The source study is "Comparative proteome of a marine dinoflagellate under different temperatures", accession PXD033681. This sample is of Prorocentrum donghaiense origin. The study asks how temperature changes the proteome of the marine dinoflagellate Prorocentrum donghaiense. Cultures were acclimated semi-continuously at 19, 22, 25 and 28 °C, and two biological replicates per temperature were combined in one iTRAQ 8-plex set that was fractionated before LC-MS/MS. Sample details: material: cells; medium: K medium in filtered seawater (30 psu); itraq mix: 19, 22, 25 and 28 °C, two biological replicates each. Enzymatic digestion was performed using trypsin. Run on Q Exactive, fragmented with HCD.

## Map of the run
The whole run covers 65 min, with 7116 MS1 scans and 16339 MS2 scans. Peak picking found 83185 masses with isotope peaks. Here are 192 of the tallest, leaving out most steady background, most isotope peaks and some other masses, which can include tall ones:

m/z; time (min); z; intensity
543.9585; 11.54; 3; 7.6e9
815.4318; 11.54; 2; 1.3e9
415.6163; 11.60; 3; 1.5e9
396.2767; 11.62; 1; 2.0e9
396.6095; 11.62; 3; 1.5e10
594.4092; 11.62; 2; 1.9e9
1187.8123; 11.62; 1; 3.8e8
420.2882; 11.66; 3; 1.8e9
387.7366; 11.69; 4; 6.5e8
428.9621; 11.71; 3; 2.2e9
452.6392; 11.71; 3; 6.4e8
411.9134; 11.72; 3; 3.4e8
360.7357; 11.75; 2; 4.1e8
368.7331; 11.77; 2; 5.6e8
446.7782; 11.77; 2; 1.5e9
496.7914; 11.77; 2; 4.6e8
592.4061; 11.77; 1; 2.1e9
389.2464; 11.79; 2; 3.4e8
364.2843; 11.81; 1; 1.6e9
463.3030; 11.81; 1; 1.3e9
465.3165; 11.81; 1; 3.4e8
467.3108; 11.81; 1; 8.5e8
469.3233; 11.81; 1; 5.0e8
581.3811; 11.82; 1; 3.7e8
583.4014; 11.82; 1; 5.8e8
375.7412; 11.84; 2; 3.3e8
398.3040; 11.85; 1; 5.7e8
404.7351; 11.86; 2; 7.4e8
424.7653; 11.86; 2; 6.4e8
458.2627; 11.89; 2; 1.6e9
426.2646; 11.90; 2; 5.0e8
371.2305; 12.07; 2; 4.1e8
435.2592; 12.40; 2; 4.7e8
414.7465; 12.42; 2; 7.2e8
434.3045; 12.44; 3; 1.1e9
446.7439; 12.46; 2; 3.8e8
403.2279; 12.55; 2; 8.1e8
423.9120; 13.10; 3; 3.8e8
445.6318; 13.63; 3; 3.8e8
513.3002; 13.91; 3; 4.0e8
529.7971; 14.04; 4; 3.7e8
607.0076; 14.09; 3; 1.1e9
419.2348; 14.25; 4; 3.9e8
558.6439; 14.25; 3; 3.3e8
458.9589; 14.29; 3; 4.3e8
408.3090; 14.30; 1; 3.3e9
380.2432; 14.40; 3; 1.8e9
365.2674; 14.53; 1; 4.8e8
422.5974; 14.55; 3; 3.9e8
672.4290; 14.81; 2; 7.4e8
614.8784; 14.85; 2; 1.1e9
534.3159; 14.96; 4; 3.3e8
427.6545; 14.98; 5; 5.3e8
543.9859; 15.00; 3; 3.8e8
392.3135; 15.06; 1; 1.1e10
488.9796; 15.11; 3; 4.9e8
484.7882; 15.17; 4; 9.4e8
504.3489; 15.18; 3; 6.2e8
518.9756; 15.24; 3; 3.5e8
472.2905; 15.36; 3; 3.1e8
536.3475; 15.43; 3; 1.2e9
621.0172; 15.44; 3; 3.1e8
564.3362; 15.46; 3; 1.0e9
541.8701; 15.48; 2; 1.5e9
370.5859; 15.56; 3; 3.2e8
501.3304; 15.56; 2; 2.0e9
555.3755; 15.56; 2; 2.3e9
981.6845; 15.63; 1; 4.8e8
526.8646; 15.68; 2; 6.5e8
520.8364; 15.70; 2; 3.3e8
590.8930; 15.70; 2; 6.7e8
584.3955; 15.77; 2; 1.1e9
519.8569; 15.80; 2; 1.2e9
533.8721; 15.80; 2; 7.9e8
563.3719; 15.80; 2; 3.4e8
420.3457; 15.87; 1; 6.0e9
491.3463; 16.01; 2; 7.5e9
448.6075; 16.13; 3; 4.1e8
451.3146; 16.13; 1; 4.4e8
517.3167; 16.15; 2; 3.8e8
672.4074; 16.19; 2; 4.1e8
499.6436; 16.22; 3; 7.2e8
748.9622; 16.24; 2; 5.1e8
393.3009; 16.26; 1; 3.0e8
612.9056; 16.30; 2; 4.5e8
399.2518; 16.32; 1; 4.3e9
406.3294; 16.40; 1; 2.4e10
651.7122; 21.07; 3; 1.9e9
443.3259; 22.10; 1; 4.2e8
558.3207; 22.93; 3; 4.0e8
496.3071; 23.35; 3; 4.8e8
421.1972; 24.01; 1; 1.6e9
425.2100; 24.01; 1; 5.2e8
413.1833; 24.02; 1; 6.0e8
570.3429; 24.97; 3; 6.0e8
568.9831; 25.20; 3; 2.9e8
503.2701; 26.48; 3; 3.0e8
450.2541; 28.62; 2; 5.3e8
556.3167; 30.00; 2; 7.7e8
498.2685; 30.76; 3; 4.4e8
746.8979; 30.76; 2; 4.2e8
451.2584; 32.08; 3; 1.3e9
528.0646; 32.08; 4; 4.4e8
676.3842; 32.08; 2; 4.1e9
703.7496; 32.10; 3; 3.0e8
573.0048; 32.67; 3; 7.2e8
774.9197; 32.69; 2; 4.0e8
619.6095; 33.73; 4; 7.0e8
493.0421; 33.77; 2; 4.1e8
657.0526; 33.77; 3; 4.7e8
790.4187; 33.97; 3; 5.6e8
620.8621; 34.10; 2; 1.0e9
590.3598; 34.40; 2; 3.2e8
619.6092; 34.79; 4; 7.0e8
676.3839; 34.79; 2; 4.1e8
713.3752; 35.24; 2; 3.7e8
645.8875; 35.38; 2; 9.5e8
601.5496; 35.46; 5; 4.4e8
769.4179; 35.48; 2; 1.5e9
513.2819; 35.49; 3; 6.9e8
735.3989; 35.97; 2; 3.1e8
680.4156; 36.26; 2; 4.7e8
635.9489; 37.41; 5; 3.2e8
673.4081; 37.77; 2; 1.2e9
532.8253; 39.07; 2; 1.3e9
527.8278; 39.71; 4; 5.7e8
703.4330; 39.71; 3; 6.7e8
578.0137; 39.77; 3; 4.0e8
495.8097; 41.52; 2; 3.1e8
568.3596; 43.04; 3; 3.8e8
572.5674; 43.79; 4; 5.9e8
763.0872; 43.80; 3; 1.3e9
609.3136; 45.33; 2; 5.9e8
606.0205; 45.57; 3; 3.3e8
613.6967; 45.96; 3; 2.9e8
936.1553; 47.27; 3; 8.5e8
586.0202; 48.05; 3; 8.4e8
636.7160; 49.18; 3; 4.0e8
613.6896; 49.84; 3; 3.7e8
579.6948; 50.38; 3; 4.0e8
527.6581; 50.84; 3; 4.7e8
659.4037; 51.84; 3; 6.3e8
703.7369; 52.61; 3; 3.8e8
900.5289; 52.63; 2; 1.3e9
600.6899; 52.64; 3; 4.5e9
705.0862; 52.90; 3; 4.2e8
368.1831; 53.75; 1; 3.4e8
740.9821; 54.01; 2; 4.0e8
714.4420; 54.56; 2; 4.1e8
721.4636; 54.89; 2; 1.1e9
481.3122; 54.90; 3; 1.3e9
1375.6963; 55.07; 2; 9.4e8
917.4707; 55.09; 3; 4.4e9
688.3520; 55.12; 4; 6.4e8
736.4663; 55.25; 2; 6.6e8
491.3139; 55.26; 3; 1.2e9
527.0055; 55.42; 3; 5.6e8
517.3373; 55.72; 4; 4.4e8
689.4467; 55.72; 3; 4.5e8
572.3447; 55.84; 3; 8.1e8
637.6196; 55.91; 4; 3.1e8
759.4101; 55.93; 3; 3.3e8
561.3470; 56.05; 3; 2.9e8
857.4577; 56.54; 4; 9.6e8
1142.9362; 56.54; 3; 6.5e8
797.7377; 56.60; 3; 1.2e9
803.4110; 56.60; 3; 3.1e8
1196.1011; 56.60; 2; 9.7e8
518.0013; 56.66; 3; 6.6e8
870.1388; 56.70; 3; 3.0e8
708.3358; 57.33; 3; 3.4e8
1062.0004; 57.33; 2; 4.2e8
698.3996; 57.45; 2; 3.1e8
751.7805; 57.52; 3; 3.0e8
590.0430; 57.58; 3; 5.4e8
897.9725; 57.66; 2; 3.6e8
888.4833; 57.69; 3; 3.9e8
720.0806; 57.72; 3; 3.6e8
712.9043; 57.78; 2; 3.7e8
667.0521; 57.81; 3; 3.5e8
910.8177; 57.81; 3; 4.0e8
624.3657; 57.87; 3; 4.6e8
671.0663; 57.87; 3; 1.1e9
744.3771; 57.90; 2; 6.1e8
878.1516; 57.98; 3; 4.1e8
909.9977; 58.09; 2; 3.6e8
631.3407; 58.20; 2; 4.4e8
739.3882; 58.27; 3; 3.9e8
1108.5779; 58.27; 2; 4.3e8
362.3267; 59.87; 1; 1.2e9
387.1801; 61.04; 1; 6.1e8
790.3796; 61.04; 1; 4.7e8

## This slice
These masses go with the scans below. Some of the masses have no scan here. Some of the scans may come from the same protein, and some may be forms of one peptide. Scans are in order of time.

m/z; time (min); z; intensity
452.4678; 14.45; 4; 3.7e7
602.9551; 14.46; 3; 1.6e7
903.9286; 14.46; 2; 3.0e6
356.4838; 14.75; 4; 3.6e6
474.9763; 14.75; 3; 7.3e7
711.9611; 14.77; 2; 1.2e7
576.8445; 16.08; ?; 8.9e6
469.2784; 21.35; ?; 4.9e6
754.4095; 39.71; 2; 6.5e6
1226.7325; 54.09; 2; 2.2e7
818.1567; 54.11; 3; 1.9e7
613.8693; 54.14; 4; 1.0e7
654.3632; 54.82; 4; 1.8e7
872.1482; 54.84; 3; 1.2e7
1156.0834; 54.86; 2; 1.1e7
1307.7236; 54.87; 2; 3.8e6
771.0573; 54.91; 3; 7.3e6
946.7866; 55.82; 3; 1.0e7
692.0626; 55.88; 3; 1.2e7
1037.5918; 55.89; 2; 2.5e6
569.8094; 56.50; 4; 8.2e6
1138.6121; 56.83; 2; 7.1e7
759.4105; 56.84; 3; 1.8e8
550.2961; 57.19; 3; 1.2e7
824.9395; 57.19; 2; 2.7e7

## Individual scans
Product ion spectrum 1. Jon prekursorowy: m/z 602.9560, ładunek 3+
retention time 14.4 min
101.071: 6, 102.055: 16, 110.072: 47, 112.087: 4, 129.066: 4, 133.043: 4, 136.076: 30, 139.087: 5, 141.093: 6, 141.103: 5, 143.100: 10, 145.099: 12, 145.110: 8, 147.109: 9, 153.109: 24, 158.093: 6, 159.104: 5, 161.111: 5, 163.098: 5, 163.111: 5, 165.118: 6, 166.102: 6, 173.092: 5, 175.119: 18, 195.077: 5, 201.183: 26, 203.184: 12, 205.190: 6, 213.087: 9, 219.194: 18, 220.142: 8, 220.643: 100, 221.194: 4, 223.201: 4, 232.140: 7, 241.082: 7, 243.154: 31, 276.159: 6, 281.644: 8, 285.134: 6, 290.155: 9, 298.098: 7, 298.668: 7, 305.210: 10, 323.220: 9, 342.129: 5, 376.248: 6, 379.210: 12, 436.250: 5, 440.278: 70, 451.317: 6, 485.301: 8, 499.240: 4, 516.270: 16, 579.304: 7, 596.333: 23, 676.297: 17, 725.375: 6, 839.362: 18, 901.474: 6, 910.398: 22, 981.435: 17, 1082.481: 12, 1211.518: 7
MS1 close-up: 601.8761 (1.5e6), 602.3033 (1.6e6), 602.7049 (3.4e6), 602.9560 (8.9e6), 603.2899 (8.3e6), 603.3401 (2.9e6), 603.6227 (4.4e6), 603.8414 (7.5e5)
Assigned peaks: [(101.071, "immonium Q"), (102.055, "immonium E"), (110.072, "immonium H"), (112.087, "immonium R-NH3"), (133.043, "immonium C(cam)"), (136.076, "immonium Y"), (158.093, "y1-NH3"), (173.092, "int. TA"), (175.119, "y1"), (232.140, "y2"), (285.134, "int. HF"), (298.098, "int. C[Carbamidomethyl]H"), (305.210, "whole tag"), (379.210, "y3"), (440.278, "a1"), (499.240, "y4-NH3"), (516.270, "y4"), (579.304, "b2-NH3"), (596.333, "b2"), (676.297, "y5"), (725.375, "b3"), (839.362, "y6"), (910.398, "y7"), (981.435, "y8"), (1082.481, "y9"), (1211.518, "y10")]
Leading candidate: [iTRAQ8plex]-YQETAAYC[Carbamidomethyl]HFGR (0.99)

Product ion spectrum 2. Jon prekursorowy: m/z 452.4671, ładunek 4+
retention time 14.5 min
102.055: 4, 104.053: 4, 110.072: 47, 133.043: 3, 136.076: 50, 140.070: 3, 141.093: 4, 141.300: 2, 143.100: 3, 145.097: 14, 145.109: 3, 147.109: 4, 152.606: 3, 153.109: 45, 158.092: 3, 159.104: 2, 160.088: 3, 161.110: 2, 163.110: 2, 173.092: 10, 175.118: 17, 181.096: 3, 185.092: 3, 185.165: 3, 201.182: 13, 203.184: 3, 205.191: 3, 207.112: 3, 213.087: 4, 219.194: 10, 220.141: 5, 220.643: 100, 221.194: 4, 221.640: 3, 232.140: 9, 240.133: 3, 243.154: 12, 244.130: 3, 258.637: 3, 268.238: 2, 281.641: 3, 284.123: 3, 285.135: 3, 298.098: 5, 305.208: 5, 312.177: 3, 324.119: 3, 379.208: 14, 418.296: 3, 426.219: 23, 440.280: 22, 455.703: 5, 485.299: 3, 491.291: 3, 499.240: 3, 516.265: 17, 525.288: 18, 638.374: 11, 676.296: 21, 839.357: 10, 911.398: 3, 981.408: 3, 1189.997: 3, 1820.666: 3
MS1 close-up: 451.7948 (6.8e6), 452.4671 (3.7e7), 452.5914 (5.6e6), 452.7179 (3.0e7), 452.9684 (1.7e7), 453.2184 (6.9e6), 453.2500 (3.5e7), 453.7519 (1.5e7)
The same neutral mass as scan 1, in a different charge state and at about the same time. Recurring here: that scan's y1, y2, y3, y4, y5 and y6.
Assigned peaks: [(102.055, "immonium E"), (110.072, "immonium H"), (133.043, "immonium C(cam)"), (136.076, "immonium Y"), (158.092, "y1-NH3"), (175.118, "y1"), (232.140, "y2"), (244.130, "int. TAA"), (258.637, "y4^2+"), (379.208, "y3"), (440.280, "a1"), (455.703, "y7^2+"), (499.240, "y4-NH3"), (516.265, "y4"), (676.296, "y5"), (839.357, "y6")]
Leading candidate: [iTRAQ8plex]-YQETAAYC[Carbamidomethyl]HFGR (0.99)

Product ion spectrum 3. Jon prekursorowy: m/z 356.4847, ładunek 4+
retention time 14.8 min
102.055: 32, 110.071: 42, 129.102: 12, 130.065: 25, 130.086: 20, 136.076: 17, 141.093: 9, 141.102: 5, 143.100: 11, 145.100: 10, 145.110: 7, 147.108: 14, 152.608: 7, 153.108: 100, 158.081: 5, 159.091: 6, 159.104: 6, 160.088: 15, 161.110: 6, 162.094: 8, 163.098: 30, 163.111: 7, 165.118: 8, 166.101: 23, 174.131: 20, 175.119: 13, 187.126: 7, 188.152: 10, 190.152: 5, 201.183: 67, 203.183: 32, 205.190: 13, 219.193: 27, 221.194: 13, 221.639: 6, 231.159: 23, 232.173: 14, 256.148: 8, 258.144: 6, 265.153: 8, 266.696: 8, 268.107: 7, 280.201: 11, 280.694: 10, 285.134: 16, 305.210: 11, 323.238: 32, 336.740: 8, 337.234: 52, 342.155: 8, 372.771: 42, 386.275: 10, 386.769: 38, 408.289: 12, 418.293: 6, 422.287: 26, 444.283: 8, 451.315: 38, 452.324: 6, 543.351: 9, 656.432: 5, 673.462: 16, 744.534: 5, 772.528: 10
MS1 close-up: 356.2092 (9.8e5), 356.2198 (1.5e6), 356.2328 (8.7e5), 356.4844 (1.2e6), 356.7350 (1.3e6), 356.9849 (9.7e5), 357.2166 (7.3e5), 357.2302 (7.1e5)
Assigned peaks: [(102.055, "immonium E"), (231.159, "b1^2+"), (280.694, "b2^2+"), (305.210, "whole tag"), (337.234, "b3^2+"), (386.769, "b4^2+"), (422.287, "b5^2+"), (451.315, "y1"), (543.351, "b2-NH3"), (656.432, "b3-NH3"), (673.462, "b3"), (744.534, "a4"), (772.528, "b4")]
Leading candidate: [iTRAQ8plex]-RVLVAEK[iTRAQ8plex] (0.90)

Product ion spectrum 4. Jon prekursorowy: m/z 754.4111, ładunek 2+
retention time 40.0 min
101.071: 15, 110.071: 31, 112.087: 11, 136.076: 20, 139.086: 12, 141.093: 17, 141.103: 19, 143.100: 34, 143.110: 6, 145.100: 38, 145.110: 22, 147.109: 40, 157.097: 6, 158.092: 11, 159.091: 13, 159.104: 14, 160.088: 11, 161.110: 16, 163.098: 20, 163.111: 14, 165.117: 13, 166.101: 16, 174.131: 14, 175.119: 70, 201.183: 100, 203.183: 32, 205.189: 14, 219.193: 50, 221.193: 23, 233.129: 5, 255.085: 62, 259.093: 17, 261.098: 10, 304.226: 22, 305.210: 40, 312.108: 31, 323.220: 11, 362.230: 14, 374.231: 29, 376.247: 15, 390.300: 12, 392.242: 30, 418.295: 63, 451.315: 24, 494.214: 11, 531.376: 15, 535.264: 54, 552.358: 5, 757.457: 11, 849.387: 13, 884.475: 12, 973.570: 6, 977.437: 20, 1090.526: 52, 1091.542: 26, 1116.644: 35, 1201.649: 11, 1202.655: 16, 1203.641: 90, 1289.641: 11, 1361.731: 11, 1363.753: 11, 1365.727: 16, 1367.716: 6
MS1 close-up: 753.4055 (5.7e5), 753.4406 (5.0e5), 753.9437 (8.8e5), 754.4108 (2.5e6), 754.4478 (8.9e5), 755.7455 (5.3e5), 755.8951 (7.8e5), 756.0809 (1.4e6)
Assigned peaks: [(101.071, "immonium Q"), (112.087, "immonium R-NH3"), (158.092, "y1-NH3"), (175.119, "y1"), (305.210, "whole tag"), (390.300, "a1"), (418.295, "b1"), (531.376, "b2"), (535.264, "y4"), (849.387, "y7"), (973.570, "b6"), (977.437, "y8"), (1090.526, "y9")]
Leading candidate: [iTRAQ8plex]-LLQQADQMTR (0.99)

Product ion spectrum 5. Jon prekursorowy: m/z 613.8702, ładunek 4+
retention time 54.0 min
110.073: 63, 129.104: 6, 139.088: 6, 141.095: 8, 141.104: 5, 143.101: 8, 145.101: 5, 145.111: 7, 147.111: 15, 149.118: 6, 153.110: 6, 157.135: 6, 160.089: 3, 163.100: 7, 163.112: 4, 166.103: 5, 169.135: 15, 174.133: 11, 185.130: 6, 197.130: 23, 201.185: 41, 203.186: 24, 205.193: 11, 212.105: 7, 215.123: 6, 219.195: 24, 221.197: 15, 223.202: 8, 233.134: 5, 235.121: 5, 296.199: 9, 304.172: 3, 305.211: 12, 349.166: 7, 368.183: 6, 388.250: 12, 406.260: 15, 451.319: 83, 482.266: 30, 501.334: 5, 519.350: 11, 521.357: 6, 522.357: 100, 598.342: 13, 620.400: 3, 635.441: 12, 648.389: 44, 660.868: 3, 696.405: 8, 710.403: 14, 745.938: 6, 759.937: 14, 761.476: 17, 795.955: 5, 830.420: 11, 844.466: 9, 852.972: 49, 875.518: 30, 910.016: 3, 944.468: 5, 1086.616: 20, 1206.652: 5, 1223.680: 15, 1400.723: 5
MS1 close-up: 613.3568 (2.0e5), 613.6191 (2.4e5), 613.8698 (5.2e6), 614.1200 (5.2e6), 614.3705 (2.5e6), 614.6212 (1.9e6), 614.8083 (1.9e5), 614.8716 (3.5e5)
Assigned peaks: [(110.073, "immonium H"), (157.135, "int. LA-CO"), (169.135, "int. PV-CO"), (185.130, "int. LA"), (197.130, "int. PV"), (212.105, "int. NP"), (235.121, "int. HP"), (296.199, "int. PVV"), (349.166, "int. PNH"), (406.260, "b1"), (451.319, "y1"), (482.266, "int. PVVAD"), (501.334, "b2-H2O"), (519.350, "b2"), (522.357, "y2"), (620.400, "a3"), (635.441, "y3"), (648.389, "b3"), (660.868, "b9^2+"), (710.403, "b10^2+"), (759.937, "b11^2+"), (761.476, "b4"), (844.466, "b13-NH3^2+"), (852.972, "b13^2+"), (875.518, "b5"), (1086.616, "b7"), (1206.652, "b8-NH3"), (1223.680, "b8")]
Leading candidate: [iTRAQ8plex]-TLEINPNHPVVADLLAK[iTRAQ8plex] (0.90)

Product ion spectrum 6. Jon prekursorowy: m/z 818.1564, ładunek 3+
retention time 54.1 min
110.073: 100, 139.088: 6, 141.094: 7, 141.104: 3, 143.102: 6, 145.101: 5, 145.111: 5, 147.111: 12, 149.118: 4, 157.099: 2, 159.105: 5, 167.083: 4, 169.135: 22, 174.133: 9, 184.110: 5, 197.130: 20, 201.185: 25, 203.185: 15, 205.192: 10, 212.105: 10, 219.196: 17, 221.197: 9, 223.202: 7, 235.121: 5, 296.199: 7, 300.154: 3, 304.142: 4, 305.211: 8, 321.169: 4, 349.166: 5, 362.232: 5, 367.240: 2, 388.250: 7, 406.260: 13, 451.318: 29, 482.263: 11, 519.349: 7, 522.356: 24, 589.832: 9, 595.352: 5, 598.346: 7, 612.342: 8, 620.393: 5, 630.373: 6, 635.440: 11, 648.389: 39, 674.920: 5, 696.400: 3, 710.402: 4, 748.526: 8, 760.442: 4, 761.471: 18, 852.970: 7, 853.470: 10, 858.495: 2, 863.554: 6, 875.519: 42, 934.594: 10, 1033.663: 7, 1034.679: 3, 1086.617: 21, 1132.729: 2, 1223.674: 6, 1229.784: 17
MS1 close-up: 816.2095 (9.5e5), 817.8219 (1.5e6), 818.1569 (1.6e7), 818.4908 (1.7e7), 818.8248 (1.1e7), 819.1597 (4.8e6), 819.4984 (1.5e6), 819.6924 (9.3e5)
Same neutral mass as scan 5, at another charge and at about the same time. Recurring here: scan 5's b5, b7, b8, b10^2+, b13^2+, y1, y2 and y3.
Assigned peaks: [(110.073, "immonium H"), (169.135, "int. PV-CO"), (184.110, "int. NP-CO"), (197.130, "int. PV"), (212.105, "int. NP"), (235.121, "int. HP"), (296.199, "int. PVV"), (349.166, "int. PNH"), (406.260, "b1"), (451.318, "y1"), (482.263, "int. PVVAD"), (519.349, "b2"), (522.356, "y2"), (595.352, "int. PVVADL"), (612.342, "b8^2+"), (620.393, "a3"), (630.373, "b3-H2O"), (635.440, "y3"), (648.389, "b3"), (674.920, "y10-H2O^2+"), (710.402, "b10^2+"), (748.526, "y4"), (761.471, "b4"), (852.970, "b13^2+"), (853.470, "b13^2+ isotope"), (858.495, "b5-NH3"), (863.554, "y5"), (875.519, "b5"), (934.594, "y6"), (1033.663, "y7"), (1086.617, "b7"), (1132.729, "y8"), (1223.674, "b8"), (1229.784, "y9")]
Leading candidate: [iTRAQ8plex]-TLEINPNHPVVADLLAK[iTRAQ8plex] (0.90)

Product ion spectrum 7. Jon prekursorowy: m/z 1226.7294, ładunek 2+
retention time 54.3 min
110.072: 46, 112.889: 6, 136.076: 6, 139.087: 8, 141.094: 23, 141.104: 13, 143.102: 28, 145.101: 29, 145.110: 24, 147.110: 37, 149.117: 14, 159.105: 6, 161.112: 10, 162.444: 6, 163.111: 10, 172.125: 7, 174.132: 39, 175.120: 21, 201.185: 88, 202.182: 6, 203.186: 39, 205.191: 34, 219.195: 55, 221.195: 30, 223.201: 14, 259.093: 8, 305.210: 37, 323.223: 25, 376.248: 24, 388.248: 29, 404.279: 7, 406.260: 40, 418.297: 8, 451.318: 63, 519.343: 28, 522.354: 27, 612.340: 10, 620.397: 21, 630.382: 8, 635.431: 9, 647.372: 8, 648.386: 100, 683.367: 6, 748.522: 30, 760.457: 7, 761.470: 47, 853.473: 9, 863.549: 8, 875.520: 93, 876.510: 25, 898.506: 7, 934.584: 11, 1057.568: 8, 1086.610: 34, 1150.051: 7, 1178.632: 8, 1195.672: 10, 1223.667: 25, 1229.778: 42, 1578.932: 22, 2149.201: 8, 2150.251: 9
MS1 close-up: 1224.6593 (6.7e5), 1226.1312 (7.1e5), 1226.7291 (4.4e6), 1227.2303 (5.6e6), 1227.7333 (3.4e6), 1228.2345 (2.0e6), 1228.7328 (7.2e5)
Same neutral mass as scan 6, at another charge and at about the same time. Shared peaks include that scan's b8^2+, y1, y2, y3, y4, y5, y6 and y9.
Assigned peaks: [(110.072, "immonium H"), (305.210, "whole tag"), (406.260, "b1"), (451.318, "y1"), (519.343, "b2"), (522.354, "y2"), (612.340, "b8^2+"), (620.397, "a3"), (630.382, "b3-H2O"), (635.431, "y3"), (648.386, "b3"), (748.522, "y4"), (761.470, "b4"), (863.549, "y5"), (875.520, "b5"), (934.584, "y6"), (1086.610, "b7"), (1195.672, "a8"), (1223.667, "b8"), (1229.778, "y9")]
Leading candidate: [iTRAQ8plex]-TLEINPNHPVVADLLAK[iTRAQ8plex] (0.90)

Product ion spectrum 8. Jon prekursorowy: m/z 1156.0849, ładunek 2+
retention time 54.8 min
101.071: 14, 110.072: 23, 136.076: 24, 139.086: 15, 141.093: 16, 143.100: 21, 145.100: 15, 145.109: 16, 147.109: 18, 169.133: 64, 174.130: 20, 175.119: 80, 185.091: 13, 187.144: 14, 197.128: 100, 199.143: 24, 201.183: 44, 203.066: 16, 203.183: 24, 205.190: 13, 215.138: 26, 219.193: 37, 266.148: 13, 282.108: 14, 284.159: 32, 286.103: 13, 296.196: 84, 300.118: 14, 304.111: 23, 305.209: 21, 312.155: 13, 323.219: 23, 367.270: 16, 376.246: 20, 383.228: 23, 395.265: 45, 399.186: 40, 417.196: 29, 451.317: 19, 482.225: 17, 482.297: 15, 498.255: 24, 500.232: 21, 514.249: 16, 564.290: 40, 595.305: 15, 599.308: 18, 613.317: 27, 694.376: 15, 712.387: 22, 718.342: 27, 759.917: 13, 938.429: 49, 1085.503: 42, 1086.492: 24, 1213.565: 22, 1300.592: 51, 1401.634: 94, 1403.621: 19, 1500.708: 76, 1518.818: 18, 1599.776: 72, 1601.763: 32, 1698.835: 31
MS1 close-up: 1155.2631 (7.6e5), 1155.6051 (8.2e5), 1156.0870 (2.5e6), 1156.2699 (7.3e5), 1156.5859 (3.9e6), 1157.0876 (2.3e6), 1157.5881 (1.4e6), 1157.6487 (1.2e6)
Assigned peaks: [(101.071, "immonium Q"), (136.076, "immonium Y"), (175.119, "y1"), (185.091, "int. SP"), (187.144, "a2"), (197.128, "b2-H2O"), (199.143, "int. VV"), (203.066, "int. DS"), (215.138, "b2"), (266.148, "int. SPV-H2O"), (282.108, "int. DSP-H2O"), (284.159, "int. SPV"), (286.103, "int. TDS-H2O"), (296.196, "int. PVV"), (300.118, "int. DSP"), (304.111, "int. TDS"), (312.155, "b3-H2O"), (383.228, "int. SPVV"), (395.265, "int. PVVV"), (399.186, "b4-H2O"), (417.196, "b4"), (514.249, "b5"), (595.305, "b6-H2O"), (613.317, "b6"), (694.376, "b7-H2O"), (712.387, "b7"), (718.342, "y6"), (938.429, "y8"), (1085.503, "y9"), (1213.565, "y10"), (1300.592, "y11"), (1401.634, "y12"), (1500.708, "y13"), (1599.776, "y14"), (1698.835, "y15")]
Leading candidate: LTDSPVVVVTSQFGYSAQQER (0.99)

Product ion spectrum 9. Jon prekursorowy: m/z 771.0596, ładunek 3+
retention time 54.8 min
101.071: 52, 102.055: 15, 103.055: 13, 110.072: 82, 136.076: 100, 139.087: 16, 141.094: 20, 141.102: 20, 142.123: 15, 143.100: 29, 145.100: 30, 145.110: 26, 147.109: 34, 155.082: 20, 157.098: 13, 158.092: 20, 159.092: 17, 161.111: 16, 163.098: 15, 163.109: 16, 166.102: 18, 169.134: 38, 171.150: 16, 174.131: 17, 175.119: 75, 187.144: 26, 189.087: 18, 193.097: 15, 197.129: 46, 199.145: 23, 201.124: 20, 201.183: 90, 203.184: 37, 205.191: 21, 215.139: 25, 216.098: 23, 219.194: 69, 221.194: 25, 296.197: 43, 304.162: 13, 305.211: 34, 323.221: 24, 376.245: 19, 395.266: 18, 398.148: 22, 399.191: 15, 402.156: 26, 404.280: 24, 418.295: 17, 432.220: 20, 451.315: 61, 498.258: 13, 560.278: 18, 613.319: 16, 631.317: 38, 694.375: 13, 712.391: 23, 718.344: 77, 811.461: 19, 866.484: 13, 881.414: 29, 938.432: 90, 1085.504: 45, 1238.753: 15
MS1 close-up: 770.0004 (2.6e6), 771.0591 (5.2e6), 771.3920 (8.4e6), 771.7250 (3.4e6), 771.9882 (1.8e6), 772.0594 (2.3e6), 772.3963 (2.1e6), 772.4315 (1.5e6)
The same neutral mass as scan 8, at another charge and at about the same time. The peaks in common include that scan's b2, b6, b7, y1, y6, y8 and y9.
Assigned peaks: [(101.071, "immonium Q"), (102.055, "immonium E"), (136.076, "immonium Y"), (158.092, "y1-NH3"), (175.119, "y1"), (187.144, "a2"), (197.129, "b2-H2O"), (215.139, "b2"), (296.197, "int. PVV"), (304.162, "y2"), (395.266, "int. PVVV"), (399.191, "b4-H2O"), (432.220, "y3"), (560.278, "y4"), (613.319, "b6"), (631.317, "y5"), (694.375, "b7-H2O"), (712.391, "b7"), (718.344, "y6"), (811.461, "b8"), (881.414, "y7"), (938.432, "y8"), (1085.504, "y9")]
Leading candidate: LTDSPVVVVTSQFGYSAQQER (0.99)

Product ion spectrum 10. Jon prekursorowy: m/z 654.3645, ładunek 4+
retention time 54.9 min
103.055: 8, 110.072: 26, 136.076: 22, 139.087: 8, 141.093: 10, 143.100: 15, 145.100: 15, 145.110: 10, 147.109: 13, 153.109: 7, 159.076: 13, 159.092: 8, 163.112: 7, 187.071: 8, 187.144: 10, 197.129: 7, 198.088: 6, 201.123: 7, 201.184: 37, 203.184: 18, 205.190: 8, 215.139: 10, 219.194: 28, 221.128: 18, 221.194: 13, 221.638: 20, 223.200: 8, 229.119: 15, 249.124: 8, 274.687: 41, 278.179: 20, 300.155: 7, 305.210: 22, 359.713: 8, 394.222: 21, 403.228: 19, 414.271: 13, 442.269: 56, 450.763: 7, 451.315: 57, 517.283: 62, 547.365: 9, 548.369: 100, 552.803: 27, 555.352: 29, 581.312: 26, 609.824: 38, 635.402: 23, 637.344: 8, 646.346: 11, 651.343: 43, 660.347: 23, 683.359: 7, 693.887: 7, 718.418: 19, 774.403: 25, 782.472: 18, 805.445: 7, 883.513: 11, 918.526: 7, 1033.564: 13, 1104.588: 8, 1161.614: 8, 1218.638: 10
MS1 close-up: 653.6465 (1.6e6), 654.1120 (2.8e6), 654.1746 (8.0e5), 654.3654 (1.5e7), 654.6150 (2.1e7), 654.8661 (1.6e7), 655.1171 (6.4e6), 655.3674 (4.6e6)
Assigned peaks: [(110.072, "immonium H"), (136.076, "immonium Y"), (159.076, "int. GT"), (187.071, "int. DA"), (187.144, "int. TI-CO"), (197.129, "int. TI-H2O"), (201.123, "int. SL"), (215.139, "int. TI"), (221.128, "int. TF-CO"), (221.638, "b1^2+"), (229.119, "int. LD"), (249.124, "int. TF"), (274.687, "y2^2+"), (278.179, "b2^2+"), (300.155, "int. LDA"), (305.210, "whole tag"), (359.713, "b3^2+"), (394.222, "b4-H2O^2+"), (403.228, "b4^2+"), (414.271, "a1"), (442.269, "b1"), (450.763, "b5-H2O^2+"), (451.315, "y1"), (517.283, "b6^2+"), (548.369, "y2"), (552.803, "b7^2+"), (555.352, "b2"), (581.312, "b8^2+"), (609.824, "b9^2+"), (635.402, "y3"), (651.343, "b10-H2O^2+"), (660.347, "b10^2+"), (718.418, "b3"), (774.403, "b12^2+"), (782.472, "y4"), (805.445, "b4"), (883.513, "y5"), (918.526, "b5"), (1033.564, "b6"), (1104.588, "b7"), (1161.614, "b8"), (1218.638, "b9")]
Leading candidate: [iTRAQ8plex]-HLYSLDAGGTIN[Deamidated]ALTFSPK[iTRAQ8plex] (0.85)

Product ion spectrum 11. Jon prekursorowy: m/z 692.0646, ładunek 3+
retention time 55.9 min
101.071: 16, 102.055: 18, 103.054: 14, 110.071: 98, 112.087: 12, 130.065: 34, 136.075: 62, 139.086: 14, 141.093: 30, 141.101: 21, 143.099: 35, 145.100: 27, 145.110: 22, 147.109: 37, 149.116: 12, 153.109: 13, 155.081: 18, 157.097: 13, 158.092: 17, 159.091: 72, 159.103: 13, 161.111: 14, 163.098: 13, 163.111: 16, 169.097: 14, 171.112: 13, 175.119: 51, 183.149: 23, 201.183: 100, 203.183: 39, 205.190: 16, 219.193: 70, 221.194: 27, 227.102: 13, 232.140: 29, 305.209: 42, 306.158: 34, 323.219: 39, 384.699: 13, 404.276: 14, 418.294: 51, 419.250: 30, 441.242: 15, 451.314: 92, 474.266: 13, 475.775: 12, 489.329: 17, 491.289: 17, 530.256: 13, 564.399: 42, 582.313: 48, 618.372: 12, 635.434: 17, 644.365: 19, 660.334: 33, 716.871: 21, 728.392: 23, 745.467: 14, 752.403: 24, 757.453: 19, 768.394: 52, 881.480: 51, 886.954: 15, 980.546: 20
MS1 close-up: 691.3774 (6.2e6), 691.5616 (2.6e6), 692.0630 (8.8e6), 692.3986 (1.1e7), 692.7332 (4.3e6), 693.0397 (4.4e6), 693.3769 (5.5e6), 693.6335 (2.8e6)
Assigned peaks: [(136.075, "immonium Y"), (159.091, "immonium W"), (305.209, "whole tag"), (419.250, "b1"), (451.314, "y1"), (564.399, "y2"), (582.313, "b2"), (635.434, "y3"), (768.394, "b3"), (881.480, "b4"), (980.546, "b5")]
Leading candidate: [iTRAQ8plex]-NYWLVAATDTAIK[iTRAQ8plex] (0.99)

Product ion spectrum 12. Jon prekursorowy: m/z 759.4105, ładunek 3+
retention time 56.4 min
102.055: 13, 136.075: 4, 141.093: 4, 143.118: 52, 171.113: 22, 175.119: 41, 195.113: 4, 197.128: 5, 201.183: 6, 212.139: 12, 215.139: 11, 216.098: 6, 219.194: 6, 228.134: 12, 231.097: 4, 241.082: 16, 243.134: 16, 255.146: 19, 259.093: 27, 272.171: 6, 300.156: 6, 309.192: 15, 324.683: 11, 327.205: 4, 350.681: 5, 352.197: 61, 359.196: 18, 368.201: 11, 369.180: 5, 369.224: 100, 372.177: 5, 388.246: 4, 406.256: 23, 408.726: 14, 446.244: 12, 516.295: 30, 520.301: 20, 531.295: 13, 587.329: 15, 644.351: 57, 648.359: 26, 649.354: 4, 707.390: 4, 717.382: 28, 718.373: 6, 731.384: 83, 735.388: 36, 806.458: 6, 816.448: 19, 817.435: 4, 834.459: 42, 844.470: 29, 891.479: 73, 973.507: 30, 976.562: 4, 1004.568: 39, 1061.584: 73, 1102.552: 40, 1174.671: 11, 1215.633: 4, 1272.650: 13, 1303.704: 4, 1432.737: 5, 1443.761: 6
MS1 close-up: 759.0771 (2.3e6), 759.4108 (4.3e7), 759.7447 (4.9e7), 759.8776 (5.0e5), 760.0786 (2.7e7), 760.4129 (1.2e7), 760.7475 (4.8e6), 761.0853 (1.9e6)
Assigned peaks: [(102.055, "immonium E"), (143.118, "int. GL-CO"), (171.113, "int. GL"), (175.119, "y1"), (195.113, "int. PP"), (215.139, "int. IE-CO"), (216.098, "int. QS"), (228.134, "int. GLG"), (231.097, "int. EE-CO"), (241.082, "int. EE-H2O"), (243.134, "int. IE"), (255.146, "y2-NH3"), (259.093, "int. EE"), (272.171, "y2"), (300.156, "int. GIE"), (327.205, "int. VGLG"), (352.197, "y3-NH3"), (369.224, "y3"), (372.177, "int. IEE"), (406.256, "b1"), (516.295, "y4"), (520.301, "b2"), (587.329, "y5"), (644.351, "y6"), (648.359, "b3"), (717.382, "b4-H2O"), (718.373, "b4-NH3"), (731.384, "y7"), (735.388, "b4"), (816.448, "b5-H2O"), (817.435, "b5-NH3"), (834.459, "b5"), (844.470, "y8"), (891.479, "b6"), (973.507, "y9"), (1004.568, "b7"), (1061.584, "b8"), (1102.552, "y10"), (1174.671, "b9"), (1215.633, "y11"), (1272.650, "y12"), (1303.704, "b10"), (1432.737, "b11")]
Leading candidate: [iTRAQ8plex]-TNQSVGLGIEELSGAFPPR (0.99)

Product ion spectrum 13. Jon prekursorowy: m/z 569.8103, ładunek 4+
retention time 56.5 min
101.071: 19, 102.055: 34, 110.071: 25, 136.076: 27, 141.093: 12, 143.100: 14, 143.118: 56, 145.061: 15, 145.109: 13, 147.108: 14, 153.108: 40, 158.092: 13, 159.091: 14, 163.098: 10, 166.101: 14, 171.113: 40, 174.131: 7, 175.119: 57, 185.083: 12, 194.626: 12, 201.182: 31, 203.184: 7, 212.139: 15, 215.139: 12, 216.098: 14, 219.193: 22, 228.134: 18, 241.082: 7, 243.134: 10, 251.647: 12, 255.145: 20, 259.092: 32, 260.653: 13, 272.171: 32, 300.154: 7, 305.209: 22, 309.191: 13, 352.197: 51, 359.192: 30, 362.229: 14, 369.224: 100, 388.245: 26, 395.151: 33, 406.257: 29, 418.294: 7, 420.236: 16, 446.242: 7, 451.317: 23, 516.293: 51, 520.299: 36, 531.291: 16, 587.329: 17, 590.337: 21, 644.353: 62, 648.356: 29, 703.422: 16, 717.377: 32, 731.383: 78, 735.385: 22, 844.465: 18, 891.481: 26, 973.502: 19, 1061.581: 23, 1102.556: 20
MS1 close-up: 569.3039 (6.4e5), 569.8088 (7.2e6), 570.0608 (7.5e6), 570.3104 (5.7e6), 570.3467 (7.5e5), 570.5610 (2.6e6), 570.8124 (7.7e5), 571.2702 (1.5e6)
Same neutral mass as scan 12, in a different charge state and at about the same time. Recurring here: scan 12's y3, y4, y5, y6, y7, y8, y9 and y10.
Assigned peaks: [(101.071, "immonium Q"), (102.055, "immonium E"), (143.118, "int. GL-CO"), (145.061, "int. SG"), (158.092, "y1-NH3"), (171.113, "int. GL"), (175.119, "y1"), (215.139, "int. IE-CO"), (216.098, "int. QS"), (228.134, "int. GLG"), (241.082, "int. EE-H2O"), (243.134, "int. IE"), (255.145, "y2-NH3"), (259.092, "int. EE"), (272.171, "y2"), (300.154, "int. GIE"), (352.197, "y3-NH3"), (369.224, "y3"), (406.257, "b1"), (516.293, "y4"), (520.299, "b2"), (587.329, "y5"), (644.353, "y6"), (648.356, "b3"), (717.377, "b4-H2O"), (731.383, "y7"), (735.385, "b4"), (844.465, "y8"), (891.481, "b6"), (973.502, "y9"), (1061.581, "b8"), (1102.556, "y10")]
Leading candidate: [iTRAQ8plex]-TNQSVGLGIEELSGAFPPR (0.99)

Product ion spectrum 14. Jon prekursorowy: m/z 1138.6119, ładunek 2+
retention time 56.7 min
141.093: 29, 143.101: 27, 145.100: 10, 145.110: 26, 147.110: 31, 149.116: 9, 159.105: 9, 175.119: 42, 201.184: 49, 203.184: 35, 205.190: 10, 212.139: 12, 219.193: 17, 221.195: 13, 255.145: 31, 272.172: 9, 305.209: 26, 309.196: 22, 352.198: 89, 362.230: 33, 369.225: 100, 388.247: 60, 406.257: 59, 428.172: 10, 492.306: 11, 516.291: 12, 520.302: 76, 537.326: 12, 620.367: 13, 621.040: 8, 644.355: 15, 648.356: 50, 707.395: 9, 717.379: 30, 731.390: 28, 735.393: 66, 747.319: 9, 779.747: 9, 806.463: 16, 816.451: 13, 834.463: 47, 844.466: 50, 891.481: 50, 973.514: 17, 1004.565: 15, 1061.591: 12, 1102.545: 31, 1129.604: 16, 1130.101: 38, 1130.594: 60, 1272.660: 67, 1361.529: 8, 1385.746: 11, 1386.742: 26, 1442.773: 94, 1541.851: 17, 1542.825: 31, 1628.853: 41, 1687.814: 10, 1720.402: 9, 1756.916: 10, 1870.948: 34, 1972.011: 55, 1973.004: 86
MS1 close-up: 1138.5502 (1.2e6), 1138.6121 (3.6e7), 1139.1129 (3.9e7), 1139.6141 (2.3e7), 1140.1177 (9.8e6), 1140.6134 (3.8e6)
The same neutral mass as scan 12, in a different charge state and at about the same time. Shared peaks include scan 12's y3, y4, y6, y7, y8, y9, y10 and y12.
Assigned peaks: [(175.119, "y1"), (255.145, "y2-NH3"), (272.172, "y2"), (352.198, "y3-NH3"), (369.225, "y3"), (406.257, "b1"), (492.306, "a2"), (516.291, "y4"), (520.302, "b2"), (620.367, "a3"), (644.355, "y6"), (648.356, "b3"), (707.395, "a4"), (717.379, "b4-H2O"), (731.390, "y7"), (735.393, "b4"), (806.463, "a5"), (816.451, "b5-H2O"), (834.463, "b5"), (844.466, "y8"), (891.481, "b6"), (973.514, "y9"), (1004.565, "b7"), (1061.591, "b8"), (1102.545, "y10"), (1129.604, "parent-H2O^2+"), (1130.101, "parent-NH3^2+"), (1130.594, "parent-NH3^2+ isotope"), (1272.660, "y12"), (1385.746, "y13"), (1442.773, "y14"), (1541.851, "y15"), (1628.853, "y16"), (1756.916, "y17"), (1870.948, "y18")]
Leading candidate: [iTRAQ8plex]-TNQSVGLGIEELSGAFPPR (0.99)

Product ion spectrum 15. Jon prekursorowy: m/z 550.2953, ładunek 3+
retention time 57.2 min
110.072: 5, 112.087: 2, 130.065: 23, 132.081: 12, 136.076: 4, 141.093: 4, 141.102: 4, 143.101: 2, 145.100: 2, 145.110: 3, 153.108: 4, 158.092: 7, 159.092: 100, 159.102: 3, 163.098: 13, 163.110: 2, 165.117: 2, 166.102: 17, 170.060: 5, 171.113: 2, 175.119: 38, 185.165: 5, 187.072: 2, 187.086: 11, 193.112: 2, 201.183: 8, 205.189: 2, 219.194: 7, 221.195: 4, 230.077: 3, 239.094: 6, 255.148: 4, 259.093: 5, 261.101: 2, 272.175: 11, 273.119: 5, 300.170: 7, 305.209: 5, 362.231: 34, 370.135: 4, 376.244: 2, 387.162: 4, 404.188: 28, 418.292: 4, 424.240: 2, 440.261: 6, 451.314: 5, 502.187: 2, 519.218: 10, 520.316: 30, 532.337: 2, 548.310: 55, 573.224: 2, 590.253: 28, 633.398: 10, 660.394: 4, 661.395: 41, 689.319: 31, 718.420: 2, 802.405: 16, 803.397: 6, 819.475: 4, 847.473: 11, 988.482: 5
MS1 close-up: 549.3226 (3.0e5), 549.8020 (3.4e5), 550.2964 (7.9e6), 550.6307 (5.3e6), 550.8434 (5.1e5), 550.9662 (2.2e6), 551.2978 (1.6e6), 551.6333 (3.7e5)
Assigned peaks: [(112.087, "immonium R-NH3"), (158.092, "y1-NH3"), (159.092, "immonium W"), (171.113, "int. VA"), (175.119, "y1"), (187.072, "int. AD"), (230.077, "int. DN"), (272.175, "int. WI-CO"), (273.119, "y2-NH3"), (300.170, "int. WI"), (305.209, "whole tag"), (362.231, "b1"), (387.162, "y3-NH3"), (404.188, "y3"), (502.187, "y4-NH3"), (519.218, "y4"), (520.316, "a2"), (548.310, "b2"), (573.224, "y5-NH3"), (590.253, "y5"), (633.398, "a3"), (661.395, "b3"), (689.319, "y6"), (802.405, "y7"), (819.475, "a4"), (847.473, "b4"), (988.482, "y8")]
Leading candidate: [iTRAQ8plex]-GWIWLVADNDR (0.99)

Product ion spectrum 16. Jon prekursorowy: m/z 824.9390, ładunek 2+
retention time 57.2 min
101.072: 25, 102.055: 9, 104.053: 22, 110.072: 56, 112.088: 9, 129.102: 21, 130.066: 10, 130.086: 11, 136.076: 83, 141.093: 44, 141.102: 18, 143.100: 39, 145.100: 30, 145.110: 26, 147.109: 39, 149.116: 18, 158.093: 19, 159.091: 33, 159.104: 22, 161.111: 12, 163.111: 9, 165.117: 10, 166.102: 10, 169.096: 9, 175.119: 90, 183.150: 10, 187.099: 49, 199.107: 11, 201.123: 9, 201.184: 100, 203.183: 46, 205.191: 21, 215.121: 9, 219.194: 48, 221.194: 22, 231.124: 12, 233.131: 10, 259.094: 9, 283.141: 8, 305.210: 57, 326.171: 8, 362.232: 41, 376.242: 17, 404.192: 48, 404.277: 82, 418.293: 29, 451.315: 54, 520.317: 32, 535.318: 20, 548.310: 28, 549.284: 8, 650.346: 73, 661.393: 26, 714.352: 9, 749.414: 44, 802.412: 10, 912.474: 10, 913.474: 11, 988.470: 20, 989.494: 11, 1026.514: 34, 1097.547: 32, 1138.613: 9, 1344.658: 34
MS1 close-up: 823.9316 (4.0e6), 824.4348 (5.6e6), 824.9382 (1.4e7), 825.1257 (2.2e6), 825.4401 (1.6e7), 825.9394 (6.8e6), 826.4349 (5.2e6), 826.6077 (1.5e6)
Same neutral mass as scan 15, in a different charge state and at about the same time. Shared peaks include scan 15's b1, b2, b3, y1, y3, y7 and y8.
Assigned peaks: [(112.088, "immonium R-NH3"), (158.093, "y1-NH3"), (159.091, "immonium W"), (175.119, "y1"), (305.210, "whole tag"), (362.232, "b1"), (404.192, "y3"), (520.317, "a2"), (548.310, "b2"), (661.393, "b3"), (802.412, "y7"), (988.470, "y8")]
Leading candidate: [iTRAQ8plex]-GWIWLVADNDR (0.99)

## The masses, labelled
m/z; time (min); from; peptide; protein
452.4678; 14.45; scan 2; [iTRAQ8plex]-YQETAAYC[Carbamidomethyl]HFGR; methionine adenosyltransferase (A0ABN9Q9A3)
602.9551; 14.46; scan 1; [iTRAQ8plex]-YQETAAYC[Carbamidomethyl]HFGR; methionine adenosyltransferase (A0ABN9Q9A3)
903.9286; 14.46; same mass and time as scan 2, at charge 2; [iTRAQ8plex]-YQETAAYC[Carbamidomethyl]HFGR; methionine adenosyltransferase (A0ABN9Q9A3)
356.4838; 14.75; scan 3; [iTRAQ8plex]-RVLVAEK[iTRAQ8plex]; Histidine kinase/HSP90-like ATPase domain-containing protein (A0ABN9WQ13)
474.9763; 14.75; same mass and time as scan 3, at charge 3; [iTRAQ8plex]-RVLVAEK[iTRAQ8plex]; Histidine kinase/HSP90-like ATPase domain-containing protein (A0ABN9WQ13)
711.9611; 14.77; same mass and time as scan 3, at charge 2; [iTRAQ8plex]-RVLVAEK[iTRAQ8plex]; Histidine kinase/HSP90-like ATPase domain-containing protein (A0ABN9WQ13)
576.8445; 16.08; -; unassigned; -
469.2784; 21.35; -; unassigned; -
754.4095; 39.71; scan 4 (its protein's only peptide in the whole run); [iTRAQ8plex]-LLQQADQMTR; Shootin-1 (A0ABN9U0Y8) (rests on one peptide)
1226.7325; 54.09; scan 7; [iTRAQ8plex]-TLEINPNHPVVADLLAK[iTRAQ8plex]; Histidine kinase/HSP90-like ATPase domain-containing protein (A0ABN9WQ13)
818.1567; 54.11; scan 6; [iTRAQ8plex]-TLEINPNHPVVADLLAK[iTRAQ8plex]; Histidine kinase/HSP90-like ATPase domain-containing protein (A0ABN9WQ13)
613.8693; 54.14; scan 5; [iTRAQ8plex]-TLEINPNHPVVADLLAK[iTRAQ8plex]; Histidine kinase/HSP90-like ATPase domain-containing protein (A0ABN9WQ13)
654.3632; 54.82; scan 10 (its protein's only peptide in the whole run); [iTRAQ8plex]-HLYSLDAGGTIN[Deamidated]ALTFSPK[iTRAQ8plex]; Guanine nucleotide-binding protein subunit beta-like protein (A0ABN9Q397) (rests on one peptide)
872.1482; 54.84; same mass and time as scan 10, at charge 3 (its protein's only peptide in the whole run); [iTRAQ8plex]-HLYSLDAGGTIN[Deamidated]ALTFSPK[iTRAQ8plex]; Guanine nucleotide-binding protein subunit beta-like protein (A0ABN9Q397) (rests on one peptide)
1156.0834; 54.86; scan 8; LTDSPVVVVTSQFGYSAQQER; Histidine kinase/HSP90-like ATPase domain-containing protein (A0ABN9WQ13)
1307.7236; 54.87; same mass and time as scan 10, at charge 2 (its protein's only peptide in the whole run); [iTRAQ8plex]-HLYSLDAGGTIN[Deamidated]ALTFSPK[iTRAQ8plex]; Guanine nucleotide-binding protein subunit beta-like protein (A0ABN9Q397) (rests on one peptide)
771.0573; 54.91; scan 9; LTDSPVVVVTSQFGYSAQQER; Histidine kinase/HSP90-like ATPase domain-containing protein (A0ABN9WQ13)
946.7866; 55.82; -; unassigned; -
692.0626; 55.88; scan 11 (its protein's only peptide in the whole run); [iTRAQ8plex]-NYWLVAATDTAIK[iTRAQ8plex]; Guanine nucleotide-binding protein subunit beta-like protein (A0ABN9Q397) (rests on one peptide)
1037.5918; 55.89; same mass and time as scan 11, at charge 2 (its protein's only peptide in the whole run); [iTRAQ8plex]-NYWLVAATDTAIK[iTRAQ8plex]; Guanine nucleotide-binding protein subunit beta-like protein (A0ABN9Q397) (rests on one peptide)
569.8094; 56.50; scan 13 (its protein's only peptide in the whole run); [iTRAQ8plex]-TNQSVGLGIEELSGAFPPR; Cytochrome c domain-containing protein (A0ABN9SW50) (rests on one peptide)
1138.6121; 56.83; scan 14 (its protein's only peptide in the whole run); [iTRAQ8plex]-TNQSVGLGIEELSGAFPPR; Cytochrome c domain-containing protein (A0ABN9SW50) (rests on one peptide)
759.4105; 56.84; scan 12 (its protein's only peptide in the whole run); [iTRAQ8plex]-TNQSVGLGIEELSGAFPPR; Cytochrome c domain-containing protein (A0ABN9SW50) (rests on one peptide)
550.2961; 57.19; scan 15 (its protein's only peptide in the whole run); [iTRAQ8plex]-GWIWLVADNDR; Uncharacterized protein (A0ABN9VXR0) (rests on one peptide)
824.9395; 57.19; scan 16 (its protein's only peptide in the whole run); [iTRAQ8plex]-GWIWLVADNDR; Uncharacterized protein (A0ABN9VXR0) (rests on one peptide)

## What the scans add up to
- Scans 3, 5, 6, 7, 8 and 9: 3 peptides of Histidine kinase/HSP90-like ATPase domain-containing protein (PCOR1329_LOCUS69504, A0ABN9WQ13, Prorocentrum cordatum). These scans cover residues 386-392, 656-676 and 697-713 of its 800 residues.
- Scans 10 and 11: 2 peptides of Guanine nucleotide-binding protein subunit beta-like protein (PCOR1329_LOCUS7488, A0ABN9Q397, Prorocentrum cordatum). These scans cover residues 253-284 of its 339 residues.